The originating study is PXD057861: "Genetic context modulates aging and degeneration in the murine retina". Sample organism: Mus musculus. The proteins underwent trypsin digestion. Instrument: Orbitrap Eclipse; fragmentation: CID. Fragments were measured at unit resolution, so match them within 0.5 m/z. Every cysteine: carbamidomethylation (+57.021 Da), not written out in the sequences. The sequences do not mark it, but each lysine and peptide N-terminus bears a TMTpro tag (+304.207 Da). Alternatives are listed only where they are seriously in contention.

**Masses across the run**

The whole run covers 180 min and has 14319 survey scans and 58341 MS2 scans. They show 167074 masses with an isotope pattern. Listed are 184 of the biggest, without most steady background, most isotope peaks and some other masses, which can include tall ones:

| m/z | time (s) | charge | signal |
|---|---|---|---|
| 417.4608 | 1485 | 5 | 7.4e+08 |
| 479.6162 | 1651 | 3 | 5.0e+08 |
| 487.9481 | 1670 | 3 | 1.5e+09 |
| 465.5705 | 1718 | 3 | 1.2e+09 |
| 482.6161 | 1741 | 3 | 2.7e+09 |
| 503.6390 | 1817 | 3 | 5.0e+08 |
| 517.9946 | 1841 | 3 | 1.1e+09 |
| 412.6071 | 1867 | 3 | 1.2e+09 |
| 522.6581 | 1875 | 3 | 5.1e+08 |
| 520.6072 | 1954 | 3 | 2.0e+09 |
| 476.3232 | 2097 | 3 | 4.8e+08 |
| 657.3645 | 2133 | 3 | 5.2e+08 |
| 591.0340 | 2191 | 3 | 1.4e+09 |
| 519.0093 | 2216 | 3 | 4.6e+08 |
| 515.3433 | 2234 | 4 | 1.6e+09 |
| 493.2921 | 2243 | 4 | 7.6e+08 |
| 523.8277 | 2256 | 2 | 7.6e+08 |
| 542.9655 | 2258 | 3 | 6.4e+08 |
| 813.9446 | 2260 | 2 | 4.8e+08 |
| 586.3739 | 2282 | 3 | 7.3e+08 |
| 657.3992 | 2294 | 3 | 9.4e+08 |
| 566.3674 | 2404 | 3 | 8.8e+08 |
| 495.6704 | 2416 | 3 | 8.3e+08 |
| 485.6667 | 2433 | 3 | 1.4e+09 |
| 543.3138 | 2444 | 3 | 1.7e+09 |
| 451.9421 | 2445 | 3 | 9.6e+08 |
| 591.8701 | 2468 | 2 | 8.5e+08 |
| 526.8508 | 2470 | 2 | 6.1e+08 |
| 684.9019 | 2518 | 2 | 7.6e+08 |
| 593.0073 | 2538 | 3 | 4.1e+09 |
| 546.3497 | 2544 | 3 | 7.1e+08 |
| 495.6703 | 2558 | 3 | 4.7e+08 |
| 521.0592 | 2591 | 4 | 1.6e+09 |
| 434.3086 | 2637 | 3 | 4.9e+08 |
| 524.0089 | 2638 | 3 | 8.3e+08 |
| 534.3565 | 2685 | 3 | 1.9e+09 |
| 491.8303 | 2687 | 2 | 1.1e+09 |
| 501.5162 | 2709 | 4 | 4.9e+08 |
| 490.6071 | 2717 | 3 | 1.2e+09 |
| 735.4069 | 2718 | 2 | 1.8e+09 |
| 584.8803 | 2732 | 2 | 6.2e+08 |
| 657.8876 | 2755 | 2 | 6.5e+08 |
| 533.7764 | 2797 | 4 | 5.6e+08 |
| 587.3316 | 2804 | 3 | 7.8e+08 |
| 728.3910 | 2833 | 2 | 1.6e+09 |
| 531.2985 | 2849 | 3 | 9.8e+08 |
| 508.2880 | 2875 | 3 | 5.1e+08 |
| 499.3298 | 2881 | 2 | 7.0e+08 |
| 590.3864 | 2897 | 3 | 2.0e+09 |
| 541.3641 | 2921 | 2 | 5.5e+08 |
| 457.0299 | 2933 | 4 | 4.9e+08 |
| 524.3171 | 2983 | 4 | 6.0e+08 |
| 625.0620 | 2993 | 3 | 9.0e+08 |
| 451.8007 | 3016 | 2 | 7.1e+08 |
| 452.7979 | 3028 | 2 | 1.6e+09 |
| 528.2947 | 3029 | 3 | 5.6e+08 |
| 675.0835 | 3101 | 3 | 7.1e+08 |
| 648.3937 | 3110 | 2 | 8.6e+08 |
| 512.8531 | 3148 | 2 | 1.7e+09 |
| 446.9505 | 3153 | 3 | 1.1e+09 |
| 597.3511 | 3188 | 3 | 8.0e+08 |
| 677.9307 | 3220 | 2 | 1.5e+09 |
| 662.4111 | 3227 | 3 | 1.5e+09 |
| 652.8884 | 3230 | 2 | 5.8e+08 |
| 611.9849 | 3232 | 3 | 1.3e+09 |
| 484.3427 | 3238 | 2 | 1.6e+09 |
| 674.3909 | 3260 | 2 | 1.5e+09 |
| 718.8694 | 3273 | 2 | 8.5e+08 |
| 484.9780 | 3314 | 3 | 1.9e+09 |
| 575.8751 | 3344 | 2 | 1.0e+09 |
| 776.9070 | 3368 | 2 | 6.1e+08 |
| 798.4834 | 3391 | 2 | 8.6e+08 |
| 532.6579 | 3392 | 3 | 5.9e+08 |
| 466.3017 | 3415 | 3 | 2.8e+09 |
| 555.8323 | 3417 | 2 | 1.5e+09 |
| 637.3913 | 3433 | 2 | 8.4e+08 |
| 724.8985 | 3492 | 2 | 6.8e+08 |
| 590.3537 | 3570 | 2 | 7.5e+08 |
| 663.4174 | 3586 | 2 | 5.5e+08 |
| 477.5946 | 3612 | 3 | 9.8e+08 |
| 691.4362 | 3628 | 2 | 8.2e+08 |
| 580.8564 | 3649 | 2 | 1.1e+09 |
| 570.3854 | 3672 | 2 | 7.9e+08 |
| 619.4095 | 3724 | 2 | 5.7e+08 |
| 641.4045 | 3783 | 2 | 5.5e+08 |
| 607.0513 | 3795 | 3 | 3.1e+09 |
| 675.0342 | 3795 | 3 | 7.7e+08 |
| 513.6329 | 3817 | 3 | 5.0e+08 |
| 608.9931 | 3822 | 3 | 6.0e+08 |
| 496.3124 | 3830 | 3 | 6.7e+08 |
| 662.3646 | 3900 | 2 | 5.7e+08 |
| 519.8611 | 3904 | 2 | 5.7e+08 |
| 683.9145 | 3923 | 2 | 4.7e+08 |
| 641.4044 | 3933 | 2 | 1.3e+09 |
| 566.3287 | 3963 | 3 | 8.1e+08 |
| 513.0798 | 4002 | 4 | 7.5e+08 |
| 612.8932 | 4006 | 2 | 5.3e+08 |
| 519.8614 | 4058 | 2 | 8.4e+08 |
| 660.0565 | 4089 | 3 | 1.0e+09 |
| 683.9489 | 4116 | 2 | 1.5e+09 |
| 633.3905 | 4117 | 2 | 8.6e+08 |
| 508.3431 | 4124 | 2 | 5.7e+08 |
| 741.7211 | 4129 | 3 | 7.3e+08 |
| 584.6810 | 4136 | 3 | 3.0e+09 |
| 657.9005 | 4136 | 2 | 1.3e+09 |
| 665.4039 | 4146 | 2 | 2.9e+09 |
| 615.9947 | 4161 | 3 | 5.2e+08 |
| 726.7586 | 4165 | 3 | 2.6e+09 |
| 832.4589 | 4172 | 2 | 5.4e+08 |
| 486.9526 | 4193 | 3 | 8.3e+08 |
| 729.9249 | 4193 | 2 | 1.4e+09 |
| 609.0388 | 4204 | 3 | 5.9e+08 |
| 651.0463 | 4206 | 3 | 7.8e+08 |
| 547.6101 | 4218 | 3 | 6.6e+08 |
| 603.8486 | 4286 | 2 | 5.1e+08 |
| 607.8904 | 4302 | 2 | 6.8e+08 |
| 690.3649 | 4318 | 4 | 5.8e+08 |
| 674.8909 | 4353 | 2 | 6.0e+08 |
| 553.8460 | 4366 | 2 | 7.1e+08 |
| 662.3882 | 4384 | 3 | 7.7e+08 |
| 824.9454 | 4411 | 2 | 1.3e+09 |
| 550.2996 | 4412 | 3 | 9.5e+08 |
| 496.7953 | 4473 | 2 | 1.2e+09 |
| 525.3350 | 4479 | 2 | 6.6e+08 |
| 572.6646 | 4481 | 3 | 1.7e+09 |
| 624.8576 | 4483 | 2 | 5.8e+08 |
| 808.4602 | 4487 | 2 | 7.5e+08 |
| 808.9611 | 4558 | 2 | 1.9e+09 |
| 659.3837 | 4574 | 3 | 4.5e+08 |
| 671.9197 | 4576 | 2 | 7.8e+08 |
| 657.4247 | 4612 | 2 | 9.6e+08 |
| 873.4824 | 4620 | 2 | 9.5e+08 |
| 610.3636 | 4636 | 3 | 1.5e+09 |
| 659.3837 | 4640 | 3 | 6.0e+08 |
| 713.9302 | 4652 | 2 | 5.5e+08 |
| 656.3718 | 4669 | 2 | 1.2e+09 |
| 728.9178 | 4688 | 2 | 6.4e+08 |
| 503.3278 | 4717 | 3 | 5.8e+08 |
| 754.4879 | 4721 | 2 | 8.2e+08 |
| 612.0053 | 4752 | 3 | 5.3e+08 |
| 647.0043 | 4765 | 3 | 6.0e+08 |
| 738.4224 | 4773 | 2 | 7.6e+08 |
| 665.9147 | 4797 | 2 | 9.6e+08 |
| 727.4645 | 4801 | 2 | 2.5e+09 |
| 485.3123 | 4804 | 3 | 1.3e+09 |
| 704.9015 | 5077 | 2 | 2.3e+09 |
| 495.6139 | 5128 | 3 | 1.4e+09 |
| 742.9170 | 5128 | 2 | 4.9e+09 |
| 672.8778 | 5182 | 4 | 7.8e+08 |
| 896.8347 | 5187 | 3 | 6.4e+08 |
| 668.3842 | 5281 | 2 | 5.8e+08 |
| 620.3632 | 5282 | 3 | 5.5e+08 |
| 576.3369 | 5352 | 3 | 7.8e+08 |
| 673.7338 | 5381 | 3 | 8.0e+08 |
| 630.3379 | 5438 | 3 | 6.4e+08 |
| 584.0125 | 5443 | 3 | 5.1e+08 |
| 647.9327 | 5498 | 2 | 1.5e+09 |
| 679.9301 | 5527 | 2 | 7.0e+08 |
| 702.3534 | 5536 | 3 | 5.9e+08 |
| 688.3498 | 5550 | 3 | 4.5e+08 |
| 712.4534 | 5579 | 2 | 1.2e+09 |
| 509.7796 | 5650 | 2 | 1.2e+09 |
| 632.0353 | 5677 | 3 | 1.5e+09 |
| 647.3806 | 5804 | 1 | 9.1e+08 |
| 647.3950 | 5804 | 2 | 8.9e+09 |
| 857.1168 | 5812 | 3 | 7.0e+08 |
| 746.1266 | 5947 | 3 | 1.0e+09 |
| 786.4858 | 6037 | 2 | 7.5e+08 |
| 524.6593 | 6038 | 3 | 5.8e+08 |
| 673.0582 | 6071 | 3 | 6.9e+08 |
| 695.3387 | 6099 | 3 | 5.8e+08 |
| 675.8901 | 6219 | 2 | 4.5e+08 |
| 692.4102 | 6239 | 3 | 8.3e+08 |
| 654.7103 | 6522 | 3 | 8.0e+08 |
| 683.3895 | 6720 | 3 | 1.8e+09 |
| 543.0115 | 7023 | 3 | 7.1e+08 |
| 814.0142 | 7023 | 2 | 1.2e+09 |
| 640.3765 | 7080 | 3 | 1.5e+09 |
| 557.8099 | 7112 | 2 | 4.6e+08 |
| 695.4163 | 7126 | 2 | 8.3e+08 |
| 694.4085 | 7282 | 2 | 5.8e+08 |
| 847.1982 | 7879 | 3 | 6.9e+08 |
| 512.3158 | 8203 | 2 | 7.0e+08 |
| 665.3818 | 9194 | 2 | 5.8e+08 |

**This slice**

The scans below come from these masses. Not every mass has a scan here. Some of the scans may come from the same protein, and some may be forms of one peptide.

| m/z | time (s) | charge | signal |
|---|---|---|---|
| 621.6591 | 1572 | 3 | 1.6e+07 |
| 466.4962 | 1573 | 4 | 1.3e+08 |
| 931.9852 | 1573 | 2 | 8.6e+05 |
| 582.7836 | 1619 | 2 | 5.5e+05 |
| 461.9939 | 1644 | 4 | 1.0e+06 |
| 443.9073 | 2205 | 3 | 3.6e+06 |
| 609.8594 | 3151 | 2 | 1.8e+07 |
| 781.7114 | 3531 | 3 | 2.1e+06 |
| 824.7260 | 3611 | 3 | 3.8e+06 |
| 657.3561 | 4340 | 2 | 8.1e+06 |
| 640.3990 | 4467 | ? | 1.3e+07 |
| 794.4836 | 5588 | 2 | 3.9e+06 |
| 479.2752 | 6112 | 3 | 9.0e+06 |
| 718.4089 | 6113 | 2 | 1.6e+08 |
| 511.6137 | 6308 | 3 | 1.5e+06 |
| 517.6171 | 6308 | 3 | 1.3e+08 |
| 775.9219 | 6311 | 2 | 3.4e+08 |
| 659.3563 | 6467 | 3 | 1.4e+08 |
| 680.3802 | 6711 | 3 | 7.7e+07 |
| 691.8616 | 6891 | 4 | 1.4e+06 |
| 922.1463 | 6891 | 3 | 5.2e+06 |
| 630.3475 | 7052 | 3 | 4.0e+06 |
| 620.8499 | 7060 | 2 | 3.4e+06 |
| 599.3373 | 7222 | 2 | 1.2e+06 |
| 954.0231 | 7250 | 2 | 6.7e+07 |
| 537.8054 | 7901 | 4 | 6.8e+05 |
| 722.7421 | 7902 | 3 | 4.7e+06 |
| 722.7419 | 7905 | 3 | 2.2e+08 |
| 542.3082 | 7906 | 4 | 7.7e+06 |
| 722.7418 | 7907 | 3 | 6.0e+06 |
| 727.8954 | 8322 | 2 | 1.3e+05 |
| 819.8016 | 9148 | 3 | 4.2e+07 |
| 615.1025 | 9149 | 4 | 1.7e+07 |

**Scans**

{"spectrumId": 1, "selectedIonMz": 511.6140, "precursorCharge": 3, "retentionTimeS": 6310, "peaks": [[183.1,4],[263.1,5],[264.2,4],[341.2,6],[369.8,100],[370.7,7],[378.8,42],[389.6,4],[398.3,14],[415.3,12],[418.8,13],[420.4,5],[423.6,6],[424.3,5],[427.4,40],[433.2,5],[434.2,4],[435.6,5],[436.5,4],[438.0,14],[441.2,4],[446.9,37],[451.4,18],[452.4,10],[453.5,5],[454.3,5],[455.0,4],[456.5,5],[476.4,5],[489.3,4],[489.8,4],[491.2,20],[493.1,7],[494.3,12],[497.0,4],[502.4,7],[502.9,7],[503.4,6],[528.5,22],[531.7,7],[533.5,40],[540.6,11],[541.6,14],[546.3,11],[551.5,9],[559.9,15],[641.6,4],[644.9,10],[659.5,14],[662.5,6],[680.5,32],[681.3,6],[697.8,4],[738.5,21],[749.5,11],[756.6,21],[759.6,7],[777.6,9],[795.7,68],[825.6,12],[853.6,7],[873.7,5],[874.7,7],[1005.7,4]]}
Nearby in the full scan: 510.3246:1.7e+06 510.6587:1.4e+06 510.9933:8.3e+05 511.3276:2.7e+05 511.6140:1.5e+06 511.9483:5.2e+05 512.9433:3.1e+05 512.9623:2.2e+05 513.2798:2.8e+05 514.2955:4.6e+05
Top candidate: no reliable match

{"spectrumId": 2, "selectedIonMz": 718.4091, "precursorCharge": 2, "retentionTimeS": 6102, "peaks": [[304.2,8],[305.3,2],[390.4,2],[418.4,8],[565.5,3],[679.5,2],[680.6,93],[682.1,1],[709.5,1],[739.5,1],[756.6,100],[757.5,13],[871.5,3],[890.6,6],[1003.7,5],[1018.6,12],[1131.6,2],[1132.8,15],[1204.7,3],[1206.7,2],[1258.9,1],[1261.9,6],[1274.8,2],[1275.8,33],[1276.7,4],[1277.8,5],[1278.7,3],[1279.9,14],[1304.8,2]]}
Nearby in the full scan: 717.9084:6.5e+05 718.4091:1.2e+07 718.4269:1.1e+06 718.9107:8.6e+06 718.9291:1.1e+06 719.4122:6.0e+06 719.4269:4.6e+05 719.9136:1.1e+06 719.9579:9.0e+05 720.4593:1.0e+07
Top candidate: LFDPIIEER (firm)
From: Creatine kinase B-type (Ckb, Q04447)
Fragment annotation: 304.2 y2 | 390.4 a1 | 418.4 b1 | 565.5 b2 | 680.6 b3 | 739.5 y6-NH3 | 756.6 y6 | 757.5 y6 13C | 871.5 y7 | 890.6 b5 | 1003.7 b6 | 1018.6 y8 | 1132.8 b7 | 1261.9 b8

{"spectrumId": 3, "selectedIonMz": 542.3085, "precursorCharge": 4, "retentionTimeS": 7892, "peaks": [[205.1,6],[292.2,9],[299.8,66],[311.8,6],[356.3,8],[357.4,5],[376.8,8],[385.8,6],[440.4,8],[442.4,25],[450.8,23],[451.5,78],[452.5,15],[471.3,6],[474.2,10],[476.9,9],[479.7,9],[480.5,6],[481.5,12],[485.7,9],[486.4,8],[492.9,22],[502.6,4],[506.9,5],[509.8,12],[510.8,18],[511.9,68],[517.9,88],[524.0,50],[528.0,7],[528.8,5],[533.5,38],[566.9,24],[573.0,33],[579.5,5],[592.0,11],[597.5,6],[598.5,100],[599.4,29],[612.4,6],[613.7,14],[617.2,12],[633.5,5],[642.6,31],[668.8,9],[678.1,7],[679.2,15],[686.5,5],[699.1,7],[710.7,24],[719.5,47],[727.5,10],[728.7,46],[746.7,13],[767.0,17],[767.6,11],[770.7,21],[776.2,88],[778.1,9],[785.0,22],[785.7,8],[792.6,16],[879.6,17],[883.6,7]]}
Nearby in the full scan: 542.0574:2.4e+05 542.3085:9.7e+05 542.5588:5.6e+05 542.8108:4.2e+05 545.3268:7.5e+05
Top candidate: FCTGLTQIETLFK (firm)
From: Creatine kinase B-type (Ckb, Q04447)
Fragment annotation: 299.8 y2++ | 451.5 y1 | 471.3 y5++ | 492.9 b6++ | 528.0 y6++ | 592.0 y7++ | 598.5 y2 | 599.4 y2 13C | 612.4 b2 | 613.7 b8++ | 633.5 y8-H2O++ | 642.6 y8++ | 678.1 b9++ | 699.1 y9++ | 719.5 b10-H2O++ | 727.5 y10++ | 728.7 b10++ | 770.7 b4 | 776.2 b11-H2O++ | 778.1 y11++ | 785.0 b11++ | 883.6 b5

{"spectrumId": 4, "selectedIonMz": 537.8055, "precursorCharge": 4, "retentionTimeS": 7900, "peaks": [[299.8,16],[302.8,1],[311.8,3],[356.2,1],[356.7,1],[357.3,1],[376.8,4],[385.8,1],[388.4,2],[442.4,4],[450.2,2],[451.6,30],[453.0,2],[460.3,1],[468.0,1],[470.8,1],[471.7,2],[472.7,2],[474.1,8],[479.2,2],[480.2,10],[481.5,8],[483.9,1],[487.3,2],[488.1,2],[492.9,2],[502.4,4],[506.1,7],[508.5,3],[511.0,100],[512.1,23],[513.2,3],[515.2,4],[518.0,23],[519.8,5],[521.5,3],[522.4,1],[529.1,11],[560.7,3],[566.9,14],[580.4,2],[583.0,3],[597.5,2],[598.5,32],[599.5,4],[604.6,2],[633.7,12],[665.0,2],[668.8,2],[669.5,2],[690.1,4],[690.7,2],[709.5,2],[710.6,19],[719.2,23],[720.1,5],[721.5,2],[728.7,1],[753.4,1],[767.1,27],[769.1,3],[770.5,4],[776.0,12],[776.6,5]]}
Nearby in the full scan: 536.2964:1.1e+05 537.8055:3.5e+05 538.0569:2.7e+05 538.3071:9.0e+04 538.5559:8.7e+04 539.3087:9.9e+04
Compared with scan 3, this peptide measures about 18.01 Da lighter. Recurring here: that scan's b4, y2 and y2++. Shifted by that mass, divided by the ion's charge: scan 3's b11++ to 776.0, y8++ to 633.7, y9++ to 690.1, y11++ to 769.1.
Top candidate: FCTGLT[Dehydrated]QIETLFK (tentative); or FCTGLTQIE[Dehydrated]TLFK (speculative); or FCTGLTQIET[Dehydrated]LFK (speculative)
Too few site-determining ions to place the modification firmly.
From: Creatine kinase B-type (Ckb, Q04447)
Fragment annotation (best match): 299.8 y2++ | 598.5 y2 | 599.5 y2 13C | 633.7 y8++ | 690.1 y9++ | 710.6 b10-H2O++ | 767.1 b11-H2O++ | 769.1 y11++ | 770.5 b4 | 776.0 b11++

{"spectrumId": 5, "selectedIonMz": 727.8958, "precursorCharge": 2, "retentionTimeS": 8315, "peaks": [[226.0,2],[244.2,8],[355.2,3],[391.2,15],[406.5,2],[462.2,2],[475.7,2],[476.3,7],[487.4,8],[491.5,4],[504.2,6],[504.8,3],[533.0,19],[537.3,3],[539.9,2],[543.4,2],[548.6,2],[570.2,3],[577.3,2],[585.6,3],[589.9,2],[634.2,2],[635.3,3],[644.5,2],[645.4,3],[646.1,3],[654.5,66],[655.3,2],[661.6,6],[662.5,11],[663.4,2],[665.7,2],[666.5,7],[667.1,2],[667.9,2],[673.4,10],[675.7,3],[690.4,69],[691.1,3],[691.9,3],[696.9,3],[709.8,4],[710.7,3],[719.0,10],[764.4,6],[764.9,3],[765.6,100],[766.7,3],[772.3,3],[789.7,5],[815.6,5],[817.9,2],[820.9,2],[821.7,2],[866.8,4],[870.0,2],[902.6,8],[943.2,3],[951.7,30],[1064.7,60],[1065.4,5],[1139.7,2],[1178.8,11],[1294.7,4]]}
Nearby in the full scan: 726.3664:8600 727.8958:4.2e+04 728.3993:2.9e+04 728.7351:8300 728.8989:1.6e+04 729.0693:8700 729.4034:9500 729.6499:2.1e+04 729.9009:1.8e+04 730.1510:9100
Top candidate: TFLVWINEE (firm)
From: Creatine kinase B-type (Ckb, Q04447)
Fragment annotation: 391.2 y3 | 406.5 b1 | 487.4 y4-NH3 | 504.2 y4 | 666.5 b3 | 673.4 y5-NH3 | 690.4 y5 | 719.0 precursor-H2O++ | 765.6 b4 | 766.7 b4 13C | 902.6 y7 | 951.7 b5 | 1064.7 b6 | 1178.8 b7

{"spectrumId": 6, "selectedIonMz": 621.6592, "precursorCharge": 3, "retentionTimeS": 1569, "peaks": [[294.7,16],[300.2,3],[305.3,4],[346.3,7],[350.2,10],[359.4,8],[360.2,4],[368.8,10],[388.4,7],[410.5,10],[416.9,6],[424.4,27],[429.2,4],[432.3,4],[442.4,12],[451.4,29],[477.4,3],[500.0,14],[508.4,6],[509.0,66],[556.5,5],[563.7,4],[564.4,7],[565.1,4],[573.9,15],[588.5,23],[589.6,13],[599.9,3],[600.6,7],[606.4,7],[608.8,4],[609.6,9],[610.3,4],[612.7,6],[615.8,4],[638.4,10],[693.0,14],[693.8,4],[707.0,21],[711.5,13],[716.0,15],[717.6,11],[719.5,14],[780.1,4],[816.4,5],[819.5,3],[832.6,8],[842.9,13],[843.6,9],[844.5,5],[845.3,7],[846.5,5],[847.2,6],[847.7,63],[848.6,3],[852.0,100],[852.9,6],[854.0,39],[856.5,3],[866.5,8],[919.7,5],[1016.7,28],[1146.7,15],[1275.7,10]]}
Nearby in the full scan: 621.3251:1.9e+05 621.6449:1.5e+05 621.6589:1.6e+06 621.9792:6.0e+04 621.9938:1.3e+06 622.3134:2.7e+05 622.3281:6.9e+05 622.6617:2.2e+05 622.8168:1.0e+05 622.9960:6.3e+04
Top candidate: HGGYQPSDEHK (firm)
From: Creatine kinase B-type (Ckb, Q04447)
Fragment annotation: 294.7 y2++ | 359.4 y3++ | 416.9 y4++ | 424.4 b5++ | 442.4 b1 | 451.4 y1 | 500.0 y6-H2O++ | 509.0 y6++ | 556.5 b3 | 573.9 b8++ | 588.5 y2 | 638.4 b9++ | 707.0 b10++ | 711.5 y10++ | 717.6 y3 | 719.5 b4 | 832.6 y4 | 847.7 b5 | 848.6 b5 13C | 919.7 y5 | 1016.7 y6 | 1146.7 b8 | 1275.7 b9

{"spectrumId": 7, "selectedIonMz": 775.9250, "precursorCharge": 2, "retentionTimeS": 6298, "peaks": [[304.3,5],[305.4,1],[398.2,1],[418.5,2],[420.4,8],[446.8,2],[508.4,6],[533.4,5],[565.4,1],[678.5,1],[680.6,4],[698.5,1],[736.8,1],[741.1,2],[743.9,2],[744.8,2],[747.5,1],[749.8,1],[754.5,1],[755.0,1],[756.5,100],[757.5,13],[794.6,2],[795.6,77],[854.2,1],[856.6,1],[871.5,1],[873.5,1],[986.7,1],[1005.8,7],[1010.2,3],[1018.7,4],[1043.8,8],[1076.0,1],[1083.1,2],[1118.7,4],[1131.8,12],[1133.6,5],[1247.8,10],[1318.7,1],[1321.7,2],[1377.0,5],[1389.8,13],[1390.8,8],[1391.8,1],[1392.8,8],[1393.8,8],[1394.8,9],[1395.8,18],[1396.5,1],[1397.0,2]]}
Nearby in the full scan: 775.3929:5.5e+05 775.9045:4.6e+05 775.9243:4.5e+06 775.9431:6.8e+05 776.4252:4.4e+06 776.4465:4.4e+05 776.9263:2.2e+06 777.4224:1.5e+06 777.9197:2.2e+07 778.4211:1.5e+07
Compared with scan 2, the neutral mass is about 115.03 Da heavier. The peaks in common include that scan's y2, y6 and y8. Moved by the same mass: that scan's b1 to 533.4 (b2 here), b2 to 680.6 (b3 here), b3 to 795.6 (b4 here), b5 to 1005.8 (b6 here), b6 to 1118.7 (b7 here).
Top candidate: DLFDPIIEER (firm)
From: Creatine kinase B-type (Ckb, Q04447)
Fragment annotation: 304.3 y2 | 420.4 b1 | 533.4 b2 | 680.6 b3 | 756.5 y6 | 757.5 y6 13C | 795.6 b4 | 1005.8 b6 | 1018.7 y8 | 1118.7 b7 | 1131.8 y9 | 1247.8 b8 | 1377.0 b9

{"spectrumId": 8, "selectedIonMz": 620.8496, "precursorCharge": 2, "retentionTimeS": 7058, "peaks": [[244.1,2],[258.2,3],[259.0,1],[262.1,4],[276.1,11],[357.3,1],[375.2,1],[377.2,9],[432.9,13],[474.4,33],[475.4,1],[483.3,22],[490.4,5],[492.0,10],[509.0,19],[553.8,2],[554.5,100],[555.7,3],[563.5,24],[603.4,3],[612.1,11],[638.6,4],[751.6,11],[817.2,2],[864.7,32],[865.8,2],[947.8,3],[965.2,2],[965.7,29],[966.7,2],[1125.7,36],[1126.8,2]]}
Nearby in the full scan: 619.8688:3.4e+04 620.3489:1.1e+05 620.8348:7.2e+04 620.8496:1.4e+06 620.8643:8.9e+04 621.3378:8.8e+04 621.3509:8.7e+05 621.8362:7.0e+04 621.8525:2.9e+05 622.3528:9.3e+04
Top candidate: LGYILTCP (firm)
From: Creatine kinase B-type (Ckb, Q04447) (or a close relative)
Fragment annotation: 258.2 y2-H2O | 276.1 y2 | 377.2 y3 | 490.4 y4 | 603.4 y5 | 612.1 precursor-H2O++ | 638.6 b3 | 751.6 b4 | 864.7 b5 | 865.8 b5 13C | 947.8 b6-H2O | 965.7 b6 | 966.7 b6 13C | 1125.7 b7 | 1126.8 b7 13C

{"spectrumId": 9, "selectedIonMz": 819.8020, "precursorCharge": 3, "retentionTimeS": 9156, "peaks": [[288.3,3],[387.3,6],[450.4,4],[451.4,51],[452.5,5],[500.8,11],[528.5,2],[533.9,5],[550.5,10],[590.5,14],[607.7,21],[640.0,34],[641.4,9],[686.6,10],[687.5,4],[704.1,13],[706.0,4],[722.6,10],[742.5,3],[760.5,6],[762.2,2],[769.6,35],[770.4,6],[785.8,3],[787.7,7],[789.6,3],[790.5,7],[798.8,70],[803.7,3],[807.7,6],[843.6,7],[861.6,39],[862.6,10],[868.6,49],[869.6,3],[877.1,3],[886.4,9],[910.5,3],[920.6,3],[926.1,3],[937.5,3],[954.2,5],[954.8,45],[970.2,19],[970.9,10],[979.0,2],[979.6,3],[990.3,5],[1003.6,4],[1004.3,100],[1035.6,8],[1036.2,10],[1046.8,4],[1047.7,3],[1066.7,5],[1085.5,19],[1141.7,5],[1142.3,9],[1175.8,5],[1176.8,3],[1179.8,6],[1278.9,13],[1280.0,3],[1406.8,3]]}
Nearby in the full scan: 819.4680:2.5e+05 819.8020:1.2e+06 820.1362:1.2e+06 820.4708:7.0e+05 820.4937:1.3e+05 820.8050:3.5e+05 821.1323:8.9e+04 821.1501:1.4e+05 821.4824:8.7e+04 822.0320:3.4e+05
Top candidate: LGFSEVELVQMVVDGVK (firm)
From: Creatine kinase B-type (Ckb, Q04447)
Fragment annotation: 451.4 y1 | 452.5 y1 13C | 550.5 y2 | 607.7 y3 | 640.0 y9++ or b9++ | 704.1 b10++ | 722.6 y4 | 769.6 b11++ | 868.6 b13++ | 920.6 y6 | 926.1 b14++ | 937.5 b6 | 954.8 b15++ | 1004.3 b16++ | 1066.7 b7 | 1278.9 y9 or b9 | 1406.8 b10

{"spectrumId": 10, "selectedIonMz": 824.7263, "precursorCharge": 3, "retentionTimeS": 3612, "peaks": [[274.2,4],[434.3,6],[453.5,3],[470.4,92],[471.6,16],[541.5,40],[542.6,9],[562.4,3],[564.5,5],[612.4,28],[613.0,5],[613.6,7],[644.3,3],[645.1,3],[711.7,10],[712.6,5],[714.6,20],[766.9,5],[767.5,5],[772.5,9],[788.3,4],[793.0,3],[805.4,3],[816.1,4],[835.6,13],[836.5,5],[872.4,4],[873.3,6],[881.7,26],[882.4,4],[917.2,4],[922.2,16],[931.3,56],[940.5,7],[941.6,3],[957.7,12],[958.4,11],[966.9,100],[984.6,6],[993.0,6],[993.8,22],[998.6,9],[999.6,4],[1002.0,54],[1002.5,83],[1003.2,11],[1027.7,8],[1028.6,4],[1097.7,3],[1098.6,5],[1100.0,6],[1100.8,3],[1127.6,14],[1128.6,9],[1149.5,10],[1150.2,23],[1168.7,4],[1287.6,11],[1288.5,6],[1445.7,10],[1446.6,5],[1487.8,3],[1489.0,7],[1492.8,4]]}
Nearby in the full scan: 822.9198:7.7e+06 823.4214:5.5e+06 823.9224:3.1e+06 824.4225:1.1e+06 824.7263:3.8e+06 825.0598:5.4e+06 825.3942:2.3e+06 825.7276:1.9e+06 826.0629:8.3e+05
Top candidate: EQSGEYECSASNDVAAPVVR (firm)
From: Neurotrimin (Ntm, Q99PJ0)
Fragment annotation: 274.2 y2 | 434.3 b1 | 470.4 y4 | 471.6 y4 13C | 541.5 y5 | 542.6 y5 13C | 562.4 b2 | 612.4 y6 | 711.7 y7 | 712.6 y7 13C | 714.6 b10-H2O++ | 766.9 b11++ | 835.6 b5 | 836.5 b5 13C | 872.4 b13-H2O++ | 881.7 b13++ | 922.2 b14-H2O++ | 931.3 b14++ | 940.5 y9 | 941.6 y9 13C | 957.7 b15-H2O++ | 966.9 b15++ | 998.6 b6 | 999.6 b6 13C | 1002.0 b16++ | 1027.7 y10 | 1028.6 y10 13C | 1098.6 y11 | 1100.0 b18++ | 1127.6 b7 | 1128.6 b7 13C | 1149.5 b19++ | 1168.7 y12-NH3 | 1287.6 b8 | 1288.5 b8 13C | 1445.7 b10 | 1446.6 b10 13C

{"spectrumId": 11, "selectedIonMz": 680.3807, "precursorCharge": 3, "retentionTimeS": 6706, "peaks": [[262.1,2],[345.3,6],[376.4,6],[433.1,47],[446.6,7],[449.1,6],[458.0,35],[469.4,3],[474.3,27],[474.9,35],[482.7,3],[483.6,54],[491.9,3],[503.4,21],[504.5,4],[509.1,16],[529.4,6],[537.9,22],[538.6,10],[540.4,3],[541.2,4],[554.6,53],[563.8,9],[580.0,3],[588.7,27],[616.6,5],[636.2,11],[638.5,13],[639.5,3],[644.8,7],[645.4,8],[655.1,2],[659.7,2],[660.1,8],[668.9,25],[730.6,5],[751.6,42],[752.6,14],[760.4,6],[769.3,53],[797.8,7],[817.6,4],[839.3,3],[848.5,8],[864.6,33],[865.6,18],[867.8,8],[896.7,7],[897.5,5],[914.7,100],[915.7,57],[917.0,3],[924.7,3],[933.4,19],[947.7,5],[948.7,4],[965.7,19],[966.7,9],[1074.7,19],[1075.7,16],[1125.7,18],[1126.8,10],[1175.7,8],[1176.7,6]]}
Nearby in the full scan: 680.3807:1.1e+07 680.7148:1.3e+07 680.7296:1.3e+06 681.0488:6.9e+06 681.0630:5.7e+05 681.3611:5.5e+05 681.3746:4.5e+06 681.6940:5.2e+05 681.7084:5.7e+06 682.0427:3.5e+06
Relative to scan 8, this peptide measures about 798.44 Da heavier. Recurring here: scan 8's b3, b4, b5, b6 and b7. Shifted by that mass: scan 8's y2 to 1074.7 (y10 here), y3 to 1175.7 (y11 here).
Top candidate: LGYILTCPSNLGTGLR (firm)
From: Creatine kinase B-type (Ckb, Q04447) (or a close relative)
Fragment annotation: 345.3 y3 | 433.1 b5++ | 458.0 y9++ | 483.6 b6++ | 503.4 y5 | 504.5 y5 13C | 537.9 y10++ | 588.7 y11++ | 616.6 y6 | 638.5 b3 | 639.5 b3 13C | 730.6 y7 | 751.6 b4 | 752.6 b4 13C | 769.3 b11++ | 817.6 y8 | 864.6 b5 | 865.6 b5 13C | 914.7 y9 | 915.7 y9 13C | 933.4 b15++ | 947.7 b6-H2O | 948.7 b6-H2O 13C | 965.7 b6 | 966.7 b6 13C | 1074.7 y10 | 1075.7 y10 13C | 1125.7 b7 | 1126.8 b7 13C | 1175.7 y11 | 1176.7 y11 13C

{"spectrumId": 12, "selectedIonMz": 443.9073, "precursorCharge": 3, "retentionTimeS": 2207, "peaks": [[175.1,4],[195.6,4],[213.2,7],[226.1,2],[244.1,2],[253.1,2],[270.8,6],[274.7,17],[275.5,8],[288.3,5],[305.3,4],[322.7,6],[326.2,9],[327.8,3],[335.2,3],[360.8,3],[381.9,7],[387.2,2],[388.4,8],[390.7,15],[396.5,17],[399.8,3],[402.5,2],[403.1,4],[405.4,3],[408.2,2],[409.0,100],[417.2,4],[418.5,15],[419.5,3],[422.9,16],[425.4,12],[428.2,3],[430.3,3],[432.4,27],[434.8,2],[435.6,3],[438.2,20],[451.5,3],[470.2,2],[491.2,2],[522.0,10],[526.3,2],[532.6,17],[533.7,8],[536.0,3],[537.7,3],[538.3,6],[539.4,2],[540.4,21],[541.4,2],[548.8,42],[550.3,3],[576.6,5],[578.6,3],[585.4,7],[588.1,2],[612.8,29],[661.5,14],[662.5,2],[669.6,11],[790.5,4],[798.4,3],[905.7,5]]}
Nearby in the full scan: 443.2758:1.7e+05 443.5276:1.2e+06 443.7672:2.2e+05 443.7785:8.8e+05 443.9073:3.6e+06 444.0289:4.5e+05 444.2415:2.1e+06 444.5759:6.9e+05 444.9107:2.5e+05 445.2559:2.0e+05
Top candidate: INEEDHLR (firm)
From: Creatine kinase B-type (Ckb, Q04447)
Fragment annotation: 270.8 y4++ | 288.3 y2 | 326.2 y5-H2O++ | 399.8 y6++ | 418.5 b1 | 419.5 b1 13C | 425.4 y3 | 438.2 precursor-H2O+++ | 522.0 b6++ | 532.6 b2 | 540.4 y4 | 541.4 y4 13C | 578.6 b7++ | 661.5 b3 | 662.5 b3 13C | 790.5 b4 | 798.4 y6 | 905.7 b5

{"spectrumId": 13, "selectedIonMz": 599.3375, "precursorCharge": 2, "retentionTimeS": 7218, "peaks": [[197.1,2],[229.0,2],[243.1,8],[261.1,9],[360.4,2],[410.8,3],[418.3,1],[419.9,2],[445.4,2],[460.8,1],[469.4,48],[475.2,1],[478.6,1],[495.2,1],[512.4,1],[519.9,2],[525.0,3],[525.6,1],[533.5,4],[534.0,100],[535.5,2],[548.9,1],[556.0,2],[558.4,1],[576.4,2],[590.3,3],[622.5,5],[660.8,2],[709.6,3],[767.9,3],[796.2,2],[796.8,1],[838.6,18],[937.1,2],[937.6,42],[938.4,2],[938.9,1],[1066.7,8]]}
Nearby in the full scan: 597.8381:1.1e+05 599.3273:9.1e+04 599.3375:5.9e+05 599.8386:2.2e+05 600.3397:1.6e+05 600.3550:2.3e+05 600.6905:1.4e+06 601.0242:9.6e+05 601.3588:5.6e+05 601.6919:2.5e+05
Top candidate: LGFSEVEL (firm)
From: Creatine kinase B-type (Ckb, Q04447)
Fragment annotation: 243.1 y2-H2O | 261.1 y2 | 360.4 y3 | 590.3 precursor-H2O++ | 622.5 b3 | 709.6 b4 | 838.6 b5 | 937.6 b6 | 1066.7 b7

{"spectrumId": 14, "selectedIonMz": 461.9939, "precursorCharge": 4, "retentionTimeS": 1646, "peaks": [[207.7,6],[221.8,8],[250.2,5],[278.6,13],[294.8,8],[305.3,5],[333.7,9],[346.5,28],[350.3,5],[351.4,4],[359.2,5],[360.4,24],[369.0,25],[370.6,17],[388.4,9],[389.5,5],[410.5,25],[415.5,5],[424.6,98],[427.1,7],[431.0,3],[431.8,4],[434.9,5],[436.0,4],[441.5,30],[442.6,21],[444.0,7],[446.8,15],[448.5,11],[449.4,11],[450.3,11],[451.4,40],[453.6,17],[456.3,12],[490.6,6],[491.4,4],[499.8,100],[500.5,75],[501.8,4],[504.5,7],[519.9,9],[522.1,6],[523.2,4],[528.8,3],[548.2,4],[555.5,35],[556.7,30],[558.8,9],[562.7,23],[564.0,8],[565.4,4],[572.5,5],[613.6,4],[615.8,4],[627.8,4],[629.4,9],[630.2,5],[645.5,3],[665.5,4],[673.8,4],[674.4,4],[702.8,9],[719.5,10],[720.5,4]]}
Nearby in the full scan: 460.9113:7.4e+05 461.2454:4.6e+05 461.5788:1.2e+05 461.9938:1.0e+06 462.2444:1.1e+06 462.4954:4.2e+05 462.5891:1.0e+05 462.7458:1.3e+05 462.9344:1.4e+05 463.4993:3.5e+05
Top candidate: HGGYQPSD[Dehydrated]EHK (tentative); or HGGYQPS[Dehydrated]DEHK (speculative); or HGGYQPSDE[Dehydrated]HK (speculative)
Too few site-determining ions to place the modification firmly.
From: Creatine kinase B-type (Ckb, Q04447)
Fragment annotation (best match): 360.4 b4++ | 424.6 b5++ | 451.4 y1 or y5++ | 499.8 y6++ | 564.0 y7++ | 629.4 b9++ | 702.8 y10++ | 719.5 b4 | 720.5 b4 13C

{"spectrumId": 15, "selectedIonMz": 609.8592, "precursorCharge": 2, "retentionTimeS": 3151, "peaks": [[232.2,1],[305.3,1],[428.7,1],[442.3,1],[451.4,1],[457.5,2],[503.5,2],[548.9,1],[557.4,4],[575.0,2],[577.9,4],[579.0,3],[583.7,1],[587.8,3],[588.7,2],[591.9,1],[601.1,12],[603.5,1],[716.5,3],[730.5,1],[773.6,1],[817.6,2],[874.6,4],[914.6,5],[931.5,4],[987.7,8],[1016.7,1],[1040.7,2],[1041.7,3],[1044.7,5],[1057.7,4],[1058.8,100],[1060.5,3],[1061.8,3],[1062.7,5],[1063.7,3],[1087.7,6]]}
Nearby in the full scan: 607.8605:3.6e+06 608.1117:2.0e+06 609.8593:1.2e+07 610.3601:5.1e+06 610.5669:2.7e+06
Top candidate: PSNLGTGLR (firm)
From: Creatine kinase B-type (Ckb, Q04447) (or a close relative)
Fragment annotation: 601.1 precursor-H2O++ | 603.5 b3 | 716.5 b4 | 773.6 b5 | 874.6 b6 | 914.6 b7-NH3 | 931.5 b7 | 1044.7 b8

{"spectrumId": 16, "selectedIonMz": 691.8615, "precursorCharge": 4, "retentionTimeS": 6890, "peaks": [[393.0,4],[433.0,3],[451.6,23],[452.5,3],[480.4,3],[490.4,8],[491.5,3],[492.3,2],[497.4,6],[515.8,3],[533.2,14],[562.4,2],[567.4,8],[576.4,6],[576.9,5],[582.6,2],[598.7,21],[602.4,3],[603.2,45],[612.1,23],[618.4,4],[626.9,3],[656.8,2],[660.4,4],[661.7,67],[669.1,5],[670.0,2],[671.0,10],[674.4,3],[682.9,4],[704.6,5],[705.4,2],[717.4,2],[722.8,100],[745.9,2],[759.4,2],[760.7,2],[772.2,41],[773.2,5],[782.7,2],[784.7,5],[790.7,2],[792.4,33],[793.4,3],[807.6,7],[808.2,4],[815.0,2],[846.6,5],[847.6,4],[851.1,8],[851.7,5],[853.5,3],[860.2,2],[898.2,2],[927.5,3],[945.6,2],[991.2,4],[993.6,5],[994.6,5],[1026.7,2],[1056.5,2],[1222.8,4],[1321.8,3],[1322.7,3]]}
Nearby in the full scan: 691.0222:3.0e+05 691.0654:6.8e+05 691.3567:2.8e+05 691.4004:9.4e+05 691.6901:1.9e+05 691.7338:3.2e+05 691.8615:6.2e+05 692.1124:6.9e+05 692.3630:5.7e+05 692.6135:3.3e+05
Top candidate: GTLQCEASAVPSAEFQWFK (firm)
From: Neurotrimin (Ntm, Q99PJ0)
Fragment annotation: 451.6 y1 | 452.5 y1 13C | 533.2 b7++ | 598.7 y2 | 603.2 b9-H2O++ | 612.1 b9++ | 661.7 b10++ | 704.6 b4 | 705.4 b4 13C | 722.8 y9++ | 772.2 y10++ | 784.7 y3 | 807.6 y11++ | 846.6 b5-H2O | 851.1 y12++ | 993.6 b6 | 1222.8 b9 | 1321.8 b10

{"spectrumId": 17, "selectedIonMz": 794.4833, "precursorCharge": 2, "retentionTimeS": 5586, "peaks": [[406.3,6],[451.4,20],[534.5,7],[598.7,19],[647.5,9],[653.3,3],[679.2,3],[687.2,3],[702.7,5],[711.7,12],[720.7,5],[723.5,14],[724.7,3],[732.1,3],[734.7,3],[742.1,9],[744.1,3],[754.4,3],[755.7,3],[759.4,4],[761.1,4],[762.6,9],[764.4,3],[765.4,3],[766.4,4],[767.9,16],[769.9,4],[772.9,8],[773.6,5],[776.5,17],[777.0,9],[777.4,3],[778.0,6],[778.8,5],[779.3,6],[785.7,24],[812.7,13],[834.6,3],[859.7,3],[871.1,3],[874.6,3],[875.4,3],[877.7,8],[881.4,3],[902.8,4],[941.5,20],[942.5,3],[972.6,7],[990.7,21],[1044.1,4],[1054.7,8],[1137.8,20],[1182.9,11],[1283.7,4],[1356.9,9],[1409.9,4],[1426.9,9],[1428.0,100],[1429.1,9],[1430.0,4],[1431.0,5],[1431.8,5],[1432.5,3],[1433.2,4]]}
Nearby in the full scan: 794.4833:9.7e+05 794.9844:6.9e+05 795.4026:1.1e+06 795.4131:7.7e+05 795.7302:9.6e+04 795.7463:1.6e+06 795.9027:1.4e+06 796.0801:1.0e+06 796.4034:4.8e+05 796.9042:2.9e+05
Top candidate: TQIETLFK (firm)
From: Creatine kinase B-type (Ckb, Q04447)
Fragment annotation: 406.3 b1 | 451.4 y1 | 534.5 b2 | 598.7 y2 | 647.5 b3 | 711.7 y3 | 776.5 b4 | 785.7 precursor-H2O++ | 812.7 y4 | 859.7 b5-H2O | 877.7 b5 | 941.5 y5 | 942.5 y5 13C | 972.6 b6-H2O | 990.7 b6 | 1054.7 y6 | 1137.8 b7 | 1182.9 y7

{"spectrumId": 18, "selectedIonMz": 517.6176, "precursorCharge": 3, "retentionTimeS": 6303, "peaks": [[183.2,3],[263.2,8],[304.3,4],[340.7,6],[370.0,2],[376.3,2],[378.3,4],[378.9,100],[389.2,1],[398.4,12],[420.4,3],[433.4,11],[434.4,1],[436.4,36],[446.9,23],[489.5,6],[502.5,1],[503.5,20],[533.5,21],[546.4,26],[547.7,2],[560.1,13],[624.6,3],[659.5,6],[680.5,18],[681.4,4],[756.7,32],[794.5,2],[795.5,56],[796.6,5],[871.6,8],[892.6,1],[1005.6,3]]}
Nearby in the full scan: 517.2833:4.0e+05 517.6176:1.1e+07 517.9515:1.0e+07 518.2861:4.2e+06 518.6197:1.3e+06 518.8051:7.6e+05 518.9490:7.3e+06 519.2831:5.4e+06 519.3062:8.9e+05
The same neutral mass as scan 7, in a different charge state and at about the same time. Recurring here: that scan's b1, b2, b3, b4, b6, y2 and y6.
Top candidate: DLFDPIIEER (firm)
From: Creatine kinase B-type (Ckb, Q04447)
Fragment annotation: 304.3 y2 | 370.0 y6-H2O++ | 378.9 y6++ | 398.4 b4++ | 420.4 b1 | 433.4 y3 | 434.4 y3 13C | 436.4 y7++ | 446.9 b5++ | 503.5 b6++ | 533.5 b2 | 546.4 y4 | 560.1 b7++ | 624.6 b8++ | 659.5 y5 | 680.5 b3 | 681.4 b3 13C | 756.7 y6 | 795.5 b4 | 796.6 b4 13C | 871.6 y7 | 892.6 b5 | 1005.6 b6

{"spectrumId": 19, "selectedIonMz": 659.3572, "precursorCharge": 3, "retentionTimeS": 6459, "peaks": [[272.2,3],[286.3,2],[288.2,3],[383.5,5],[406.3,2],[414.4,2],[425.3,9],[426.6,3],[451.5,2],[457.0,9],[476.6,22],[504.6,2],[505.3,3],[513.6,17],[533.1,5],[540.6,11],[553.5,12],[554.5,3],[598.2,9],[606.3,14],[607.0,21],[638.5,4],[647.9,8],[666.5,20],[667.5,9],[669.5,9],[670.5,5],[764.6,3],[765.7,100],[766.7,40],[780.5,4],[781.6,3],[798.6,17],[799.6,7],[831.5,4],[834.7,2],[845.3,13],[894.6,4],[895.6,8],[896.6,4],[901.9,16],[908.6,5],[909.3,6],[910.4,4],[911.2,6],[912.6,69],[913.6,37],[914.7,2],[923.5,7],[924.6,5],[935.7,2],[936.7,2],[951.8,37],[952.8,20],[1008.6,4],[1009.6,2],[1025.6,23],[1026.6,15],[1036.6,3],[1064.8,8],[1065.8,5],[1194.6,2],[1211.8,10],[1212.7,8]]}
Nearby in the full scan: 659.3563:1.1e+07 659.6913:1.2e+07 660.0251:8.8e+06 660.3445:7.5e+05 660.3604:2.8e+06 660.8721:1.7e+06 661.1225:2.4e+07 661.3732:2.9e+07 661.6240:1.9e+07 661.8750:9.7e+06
Compared with scan 5, the neutral mass is about 521.27 Da heavier. Recurring here: scan 5's b1, b3, b4, b5 and b6. Shifted by that mass: scan 5's y3 to 912.6 (y7 here), y4 to 1025.6 (y8 here), y5 to 1211.8 (y9 here).
Top candidate: TFLVWINEEDHLR (firm)
From: Creatine kinase B-type (Ckb, Q04447)
Fragment annotation: 288.2 y2 | 406.3 b1 | 425.3 y3 | 457.0 y7++ | 476.6 b5++ | 513.6 y8++ | 533.1 b6++ | 540.6 y4 | 553.5 b2 | 554.5 b2 13C | 606.3 y9++ | 638.5 a3 | 666.5 b3 | 667.5 b3 13C | 669.5 y5 | 670.5 y5 13C | 765.7 b4 | 766.7 b4 13C | 780.5 y6-H2O | 798.6 y6 | 799.6 y6 13C | 845.3 b11++ | 894.6 y7-H2O | 901.9 b12++ | 912.6 y7 | 913.6 y7 13C | 951.8 b5 | 952.8 b5 13C | 1008.6 y8-NH3 | 1009.6 y8-NH3 13C | 1025.6 y8 | 1026.6 y8 13C | 1064.8 b6 | 1065.8 b6 13C | 1211.8 y9 | 1212.7 y9 13C

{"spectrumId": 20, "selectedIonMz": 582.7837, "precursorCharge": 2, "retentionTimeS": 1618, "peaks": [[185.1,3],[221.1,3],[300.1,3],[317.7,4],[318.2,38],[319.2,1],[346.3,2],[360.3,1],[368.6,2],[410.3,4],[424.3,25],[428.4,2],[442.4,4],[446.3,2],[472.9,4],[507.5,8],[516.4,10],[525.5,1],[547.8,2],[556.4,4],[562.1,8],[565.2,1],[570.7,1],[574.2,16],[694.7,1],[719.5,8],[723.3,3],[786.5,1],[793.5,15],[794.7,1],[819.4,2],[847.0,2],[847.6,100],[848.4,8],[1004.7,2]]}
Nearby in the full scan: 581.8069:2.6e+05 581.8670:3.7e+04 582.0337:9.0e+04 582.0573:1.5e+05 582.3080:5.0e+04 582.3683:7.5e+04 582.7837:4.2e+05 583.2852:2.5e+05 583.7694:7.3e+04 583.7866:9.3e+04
Compared with scan 6, this peptide measures about 698.40 Da lighter. Shared peaks include that scan's b1, b3, b4, b5 and b5++. Moved by the same mass: that scan's y5 to 221.1 (y2 here), y6 to 318.2 (y3 here).
Top candidate: HGGYQPSD (firm)
From: Creatine kinase B-type (Ckb, Q04447)
Fragment annotation: 221.1 y2 | 300.1 y3-H2O | 318.2 y3 | 424.3 b5++ | 442.4 b1 | 472.9 b6++ | 507.5 b7-H2O++ | 516.4 b7++ | 556.4 b3 | 574.2 precursor-H2O++ | 719.5 b4 | 723.3 y7 | 847.6 b5 | 848.4 b5 13C

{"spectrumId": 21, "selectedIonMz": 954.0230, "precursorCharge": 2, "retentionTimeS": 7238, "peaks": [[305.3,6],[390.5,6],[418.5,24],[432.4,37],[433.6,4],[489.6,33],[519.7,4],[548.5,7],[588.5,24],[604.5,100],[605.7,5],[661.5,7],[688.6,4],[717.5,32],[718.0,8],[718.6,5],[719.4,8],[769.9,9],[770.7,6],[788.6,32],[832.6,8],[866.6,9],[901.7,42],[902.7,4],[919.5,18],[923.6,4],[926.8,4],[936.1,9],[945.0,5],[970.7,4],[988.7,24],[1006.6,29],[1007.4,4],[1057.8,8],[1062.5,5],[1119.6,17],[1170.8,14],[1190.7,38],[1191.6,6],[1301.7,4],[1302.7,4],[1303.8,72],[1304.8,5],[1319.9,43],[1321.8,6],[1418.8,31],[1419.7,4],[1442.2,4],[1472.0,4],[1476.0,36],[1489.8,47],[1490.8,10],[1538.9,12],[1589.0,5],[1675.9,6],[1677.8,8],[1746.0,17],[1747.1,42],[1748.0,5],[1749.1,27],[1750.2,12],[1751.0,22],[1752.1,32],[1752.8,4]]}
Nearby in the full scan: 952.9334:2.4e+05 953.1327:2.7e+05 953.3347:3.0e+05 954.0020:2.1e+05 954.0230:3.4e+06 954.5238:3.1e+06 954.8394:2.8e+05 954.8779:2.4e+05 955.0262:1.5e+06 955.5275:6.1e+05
Top candidate: LAVEALSSLDGDLSGR (firm)
From: Creatine kinase B-type (Ckb, Q04447)
Fragment annotation: 390.5 a1 | 418.5 b1 | 432.4 y4 | 489.6 b2 | 588.5 b3 | 604.5 y6 | 605.7 y6 13C | 717.5 b4 | 719.4 y7 | 788.6 b5 | 832.6 y8 | 901.7 b6 | 902.7 b6 13C | 919.5 y9 | 970.7 b7-H2O | 988.7 b7 | 1006.6 y10 | 1007.4 y10 13C | 1057.8 b8-H2O | 1119.6 y11 | 1170.8 b9-H2O | 1190.7 y12 | 1191.6 y12 13C | 1301.7 y13-H2O | 1303.8 b10 | 1304.8 b10 13C | 1319.9 y13 | 1418.8 y14 | 1419.7 y14 13C | 1472.0 y15-H2O | 1476.0 b12 | 1489.8 y15 | 1490.8 y15 13C | 1589.0 b13 | 1675.9 b14

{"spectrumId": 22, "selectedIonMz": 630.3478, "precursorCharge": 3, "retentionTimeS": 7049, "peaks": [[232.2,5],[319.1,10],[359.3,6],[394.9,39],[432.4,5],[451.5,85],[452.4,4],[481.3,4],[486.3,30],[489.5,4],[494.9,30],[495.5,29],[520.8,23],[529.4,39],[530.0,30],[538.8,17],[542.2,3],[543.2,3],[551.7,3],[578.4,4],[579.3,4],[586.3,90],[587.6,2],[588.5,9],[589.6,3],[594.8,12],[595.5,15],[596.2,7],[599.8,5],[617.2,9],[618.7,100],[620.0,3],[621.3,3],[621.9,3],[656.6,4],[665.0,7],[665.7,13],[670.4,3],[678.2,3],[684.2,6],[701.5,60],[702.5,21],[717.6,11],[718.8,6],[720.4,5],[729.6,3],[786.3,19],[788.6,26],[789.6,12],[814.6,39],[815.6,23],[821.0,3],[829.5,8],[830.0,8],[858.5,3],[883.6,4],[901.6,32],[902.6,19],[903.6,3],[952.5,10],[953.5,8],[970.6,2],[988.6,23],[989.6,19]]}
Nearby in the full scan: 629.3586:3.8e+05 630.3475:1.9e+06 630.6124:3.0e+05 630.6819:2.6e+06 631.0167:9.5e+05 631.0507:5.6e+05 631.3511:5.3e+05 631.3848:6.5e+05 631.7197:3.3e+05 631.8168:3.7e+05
Compared with scan 21, this peptide measures about 18.01 Da lighter. Shared peaks include that scan's b2, b3, b4, b5 and y4. Shifted by that mass: that scan's y6 to 586.3, y7 to 701.5, y8 to 814.6.
Top candidate: LAVEALSSLDGD[Dehydrated]LSGR (good)
From: Creatine kinase B-type (Ckb, Q04447)
Fragment annotation: 232.2 y2 | 319.1 y3 | 394.9 b5++ | 432.4 y4 | 451.5 y9++ | 489.5 b2 | 494.9 y10++ | 529.4 y5 | 538.8 b8++ | 586.3 y6 | 588.5 b3 | 589.6 b3 13C | 594.8 b9++ | 701.5 y7 | 702.5 y7 13C | 717.6 b4 | 718.8 b4 13C | 729.6 b12++ | 786.3 b13++ | 788.6 b5 | 789.6 b5 13C | 814.6 y8 | 815.6 y8 13C | 829.5 b14++ | 901.6 y9 or b6 | 988.6 y10 or b7

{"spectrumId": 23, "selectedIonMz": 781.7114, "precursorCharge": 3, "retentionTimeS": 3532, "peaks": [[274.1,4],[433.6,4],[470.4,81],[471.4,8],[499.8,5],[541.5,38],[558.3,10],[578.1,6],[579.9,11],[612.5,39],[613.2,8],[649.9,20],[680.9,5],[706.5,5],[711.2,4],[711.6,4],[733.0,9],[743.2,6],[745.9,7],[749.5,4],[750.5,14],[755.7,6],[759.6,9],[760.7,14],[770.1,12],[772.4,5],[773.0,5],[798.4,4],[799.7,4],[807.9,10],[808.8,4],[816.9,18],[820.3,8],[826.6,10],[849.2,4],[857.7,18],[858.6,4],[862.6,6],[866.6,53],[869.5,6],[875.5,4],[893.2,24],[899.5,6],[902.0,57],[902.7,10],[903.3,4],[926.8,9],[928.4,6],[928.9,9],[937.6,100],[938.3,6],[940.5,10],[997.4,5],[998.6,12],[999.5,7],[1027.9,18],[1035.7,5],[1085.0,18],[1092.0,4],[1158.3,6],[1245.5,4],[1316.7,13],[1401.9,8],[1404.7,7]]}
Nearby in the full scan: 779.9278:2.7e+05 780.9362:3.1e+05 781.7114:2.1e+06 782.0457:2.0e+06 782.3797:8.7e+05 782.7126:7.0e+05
Against scan 10, the neutral mass is about 129.04 Da lighter. The peaks in common include scan 10's y4, y5, y6, y7 and y9. Shifted by that mass, divided by the ion's charge: scan 10's b5 to 706.5 (b4 here), b6 to 869.5 (b5 here), b7 to 998.6 (b6 here), b10 to 1316.7 (b9 here), b13++ to 816.9 (b12++ here).
Top candidate: QSGEYECSASNDVAAPVVR (firm)
From: Neurotrimin (Ntm, Q99PJ0)
Fragment annotation: 470.4 y4 | 471.4 y4 13C | 541.5 y5 | 579.9 b7++ | 612.5 y6 | 649.9 b9-H2O++ | 706.5 b4 | 711.6 y7 | 750.5 b11-H2O++ | 759.6 b11++ | 807.9 b12-H2O++ | 816.9 b12++ | 826.6 y8 | 857.7 b13-H2O++ | 866.6 b13++ | 869.5 b5 | 893.2 b14-H2O++ | 902.0 b14++ | 937.6 b15++ | 940.5 y9 | 998.6 b6 | 999.5 b6 13C | 1035.7 b17++ | 1085.0 b18++ | 1245.5 b8 | 1316.7 b9

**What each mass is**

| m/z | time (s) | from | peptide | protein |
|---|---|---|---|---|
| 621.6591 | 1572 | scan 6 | HGGYQPSDEHK | Ckb |
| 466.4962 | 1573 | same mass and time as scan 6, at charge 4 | HGGYQPSDEHK | Ckb |
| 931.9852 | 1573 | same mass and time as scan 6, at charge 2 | HGGYQPSDEHK | Ckb |
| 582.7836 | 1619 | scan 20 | HGGYQPSD | Ckb |
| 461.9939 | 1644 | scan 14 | HGGYQPSD[Dehydrated]EHK (site uncertain) | Ckb |
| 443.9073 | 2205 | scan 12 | INEEDHLR | Ckb |
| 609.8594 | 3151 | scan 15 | PSNLGTGLR | Ckb (or a close relative) |
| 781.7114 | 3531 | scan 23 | QSGEYECSASNDVAAPVVR | Ntm |
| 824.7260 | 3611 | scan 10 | EQSGEYECSASNDVAAPVVR | Ntm |
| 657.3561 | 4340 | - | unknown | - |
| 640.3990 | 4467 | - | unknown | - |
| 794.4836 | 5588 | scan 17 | TQIETLFK | Ckb |
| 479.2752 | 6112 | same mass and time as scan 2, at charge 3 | LFDPIIEER | Ckb |
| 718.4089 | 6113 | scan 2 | LFDPIIEER | Ckb |
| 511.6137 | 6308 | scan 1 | unknown | - |
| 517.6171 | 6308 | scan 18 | DLFDPIIEER | Ckb |
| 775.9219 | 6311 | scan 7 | DLFDPIIEER | Ckb |
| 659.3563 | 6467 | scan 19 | TFLVWINEEDHLR | Ckb |
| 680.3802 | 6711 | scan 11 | LGYILTCPSNLGTGLR | Ckb (or a close relative) |
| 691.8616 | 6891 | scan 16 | GTLQCEASAVPSAEFQWFK | Ntm |
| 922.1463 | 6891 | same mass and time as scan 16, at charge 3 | GTLQCEASAVPSAEFQWFK | Ntm |
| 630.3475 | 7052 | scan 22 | LAVEALSSLDGD[Dehydrated]LSGR | Ckb |
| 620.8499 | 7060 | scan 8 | LGYILTCP | Ckb (or a close relative) |
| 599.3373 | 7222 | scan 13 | LGFSEVEL | Ckb |
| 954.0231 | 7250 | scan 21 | LAVEALSSLDGDLSGR | Ckb |
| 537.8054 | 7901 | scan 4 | FCTGLT[Dehydrated]QIETLFK (site uncertain) | Ckb |
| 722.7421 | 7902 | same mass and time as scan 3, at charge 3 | FCTGLTQIETLFK | Ckb |
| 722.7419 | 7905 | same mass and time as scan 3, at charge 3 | FCTGLTQIETLFK | Ckb |
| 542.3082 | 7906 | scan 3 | FCTGLTQIETLFK | Ckb |
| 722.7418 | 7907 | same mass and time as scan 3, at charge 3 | FCTGLTQIETLFK | Ckb |
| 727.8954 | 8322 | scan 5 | TFLVWINEE | Ckb |
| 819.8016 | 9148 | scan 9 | LGFSEVELVQMVVDGVK | Ckb |
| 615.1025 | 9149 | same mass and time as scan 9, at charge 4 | LGFSEVELVQMVVDGVK | Ckb |

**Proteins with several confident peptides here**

- Scans 2, 3, 4, 5, 6, 7, 8, 9, 11, 12, 13, 14, 15, 17, 18, 19, 20, 21 and 22: 15 peptides of Creatine kinase B-type (Ckb, Q04447). These scans cover residues 87-107, 157-172, 224-236, 253-265, 277-292 and 342-358 of its 381 residues. 3 of the peptides could also come from a close relative.
- Scans 10, 16 and 23: 3 peptides of Neurotrimin (Ntm, Q99PJ0). These scans cover residues 194-213 and 239-257 of its 344 residues.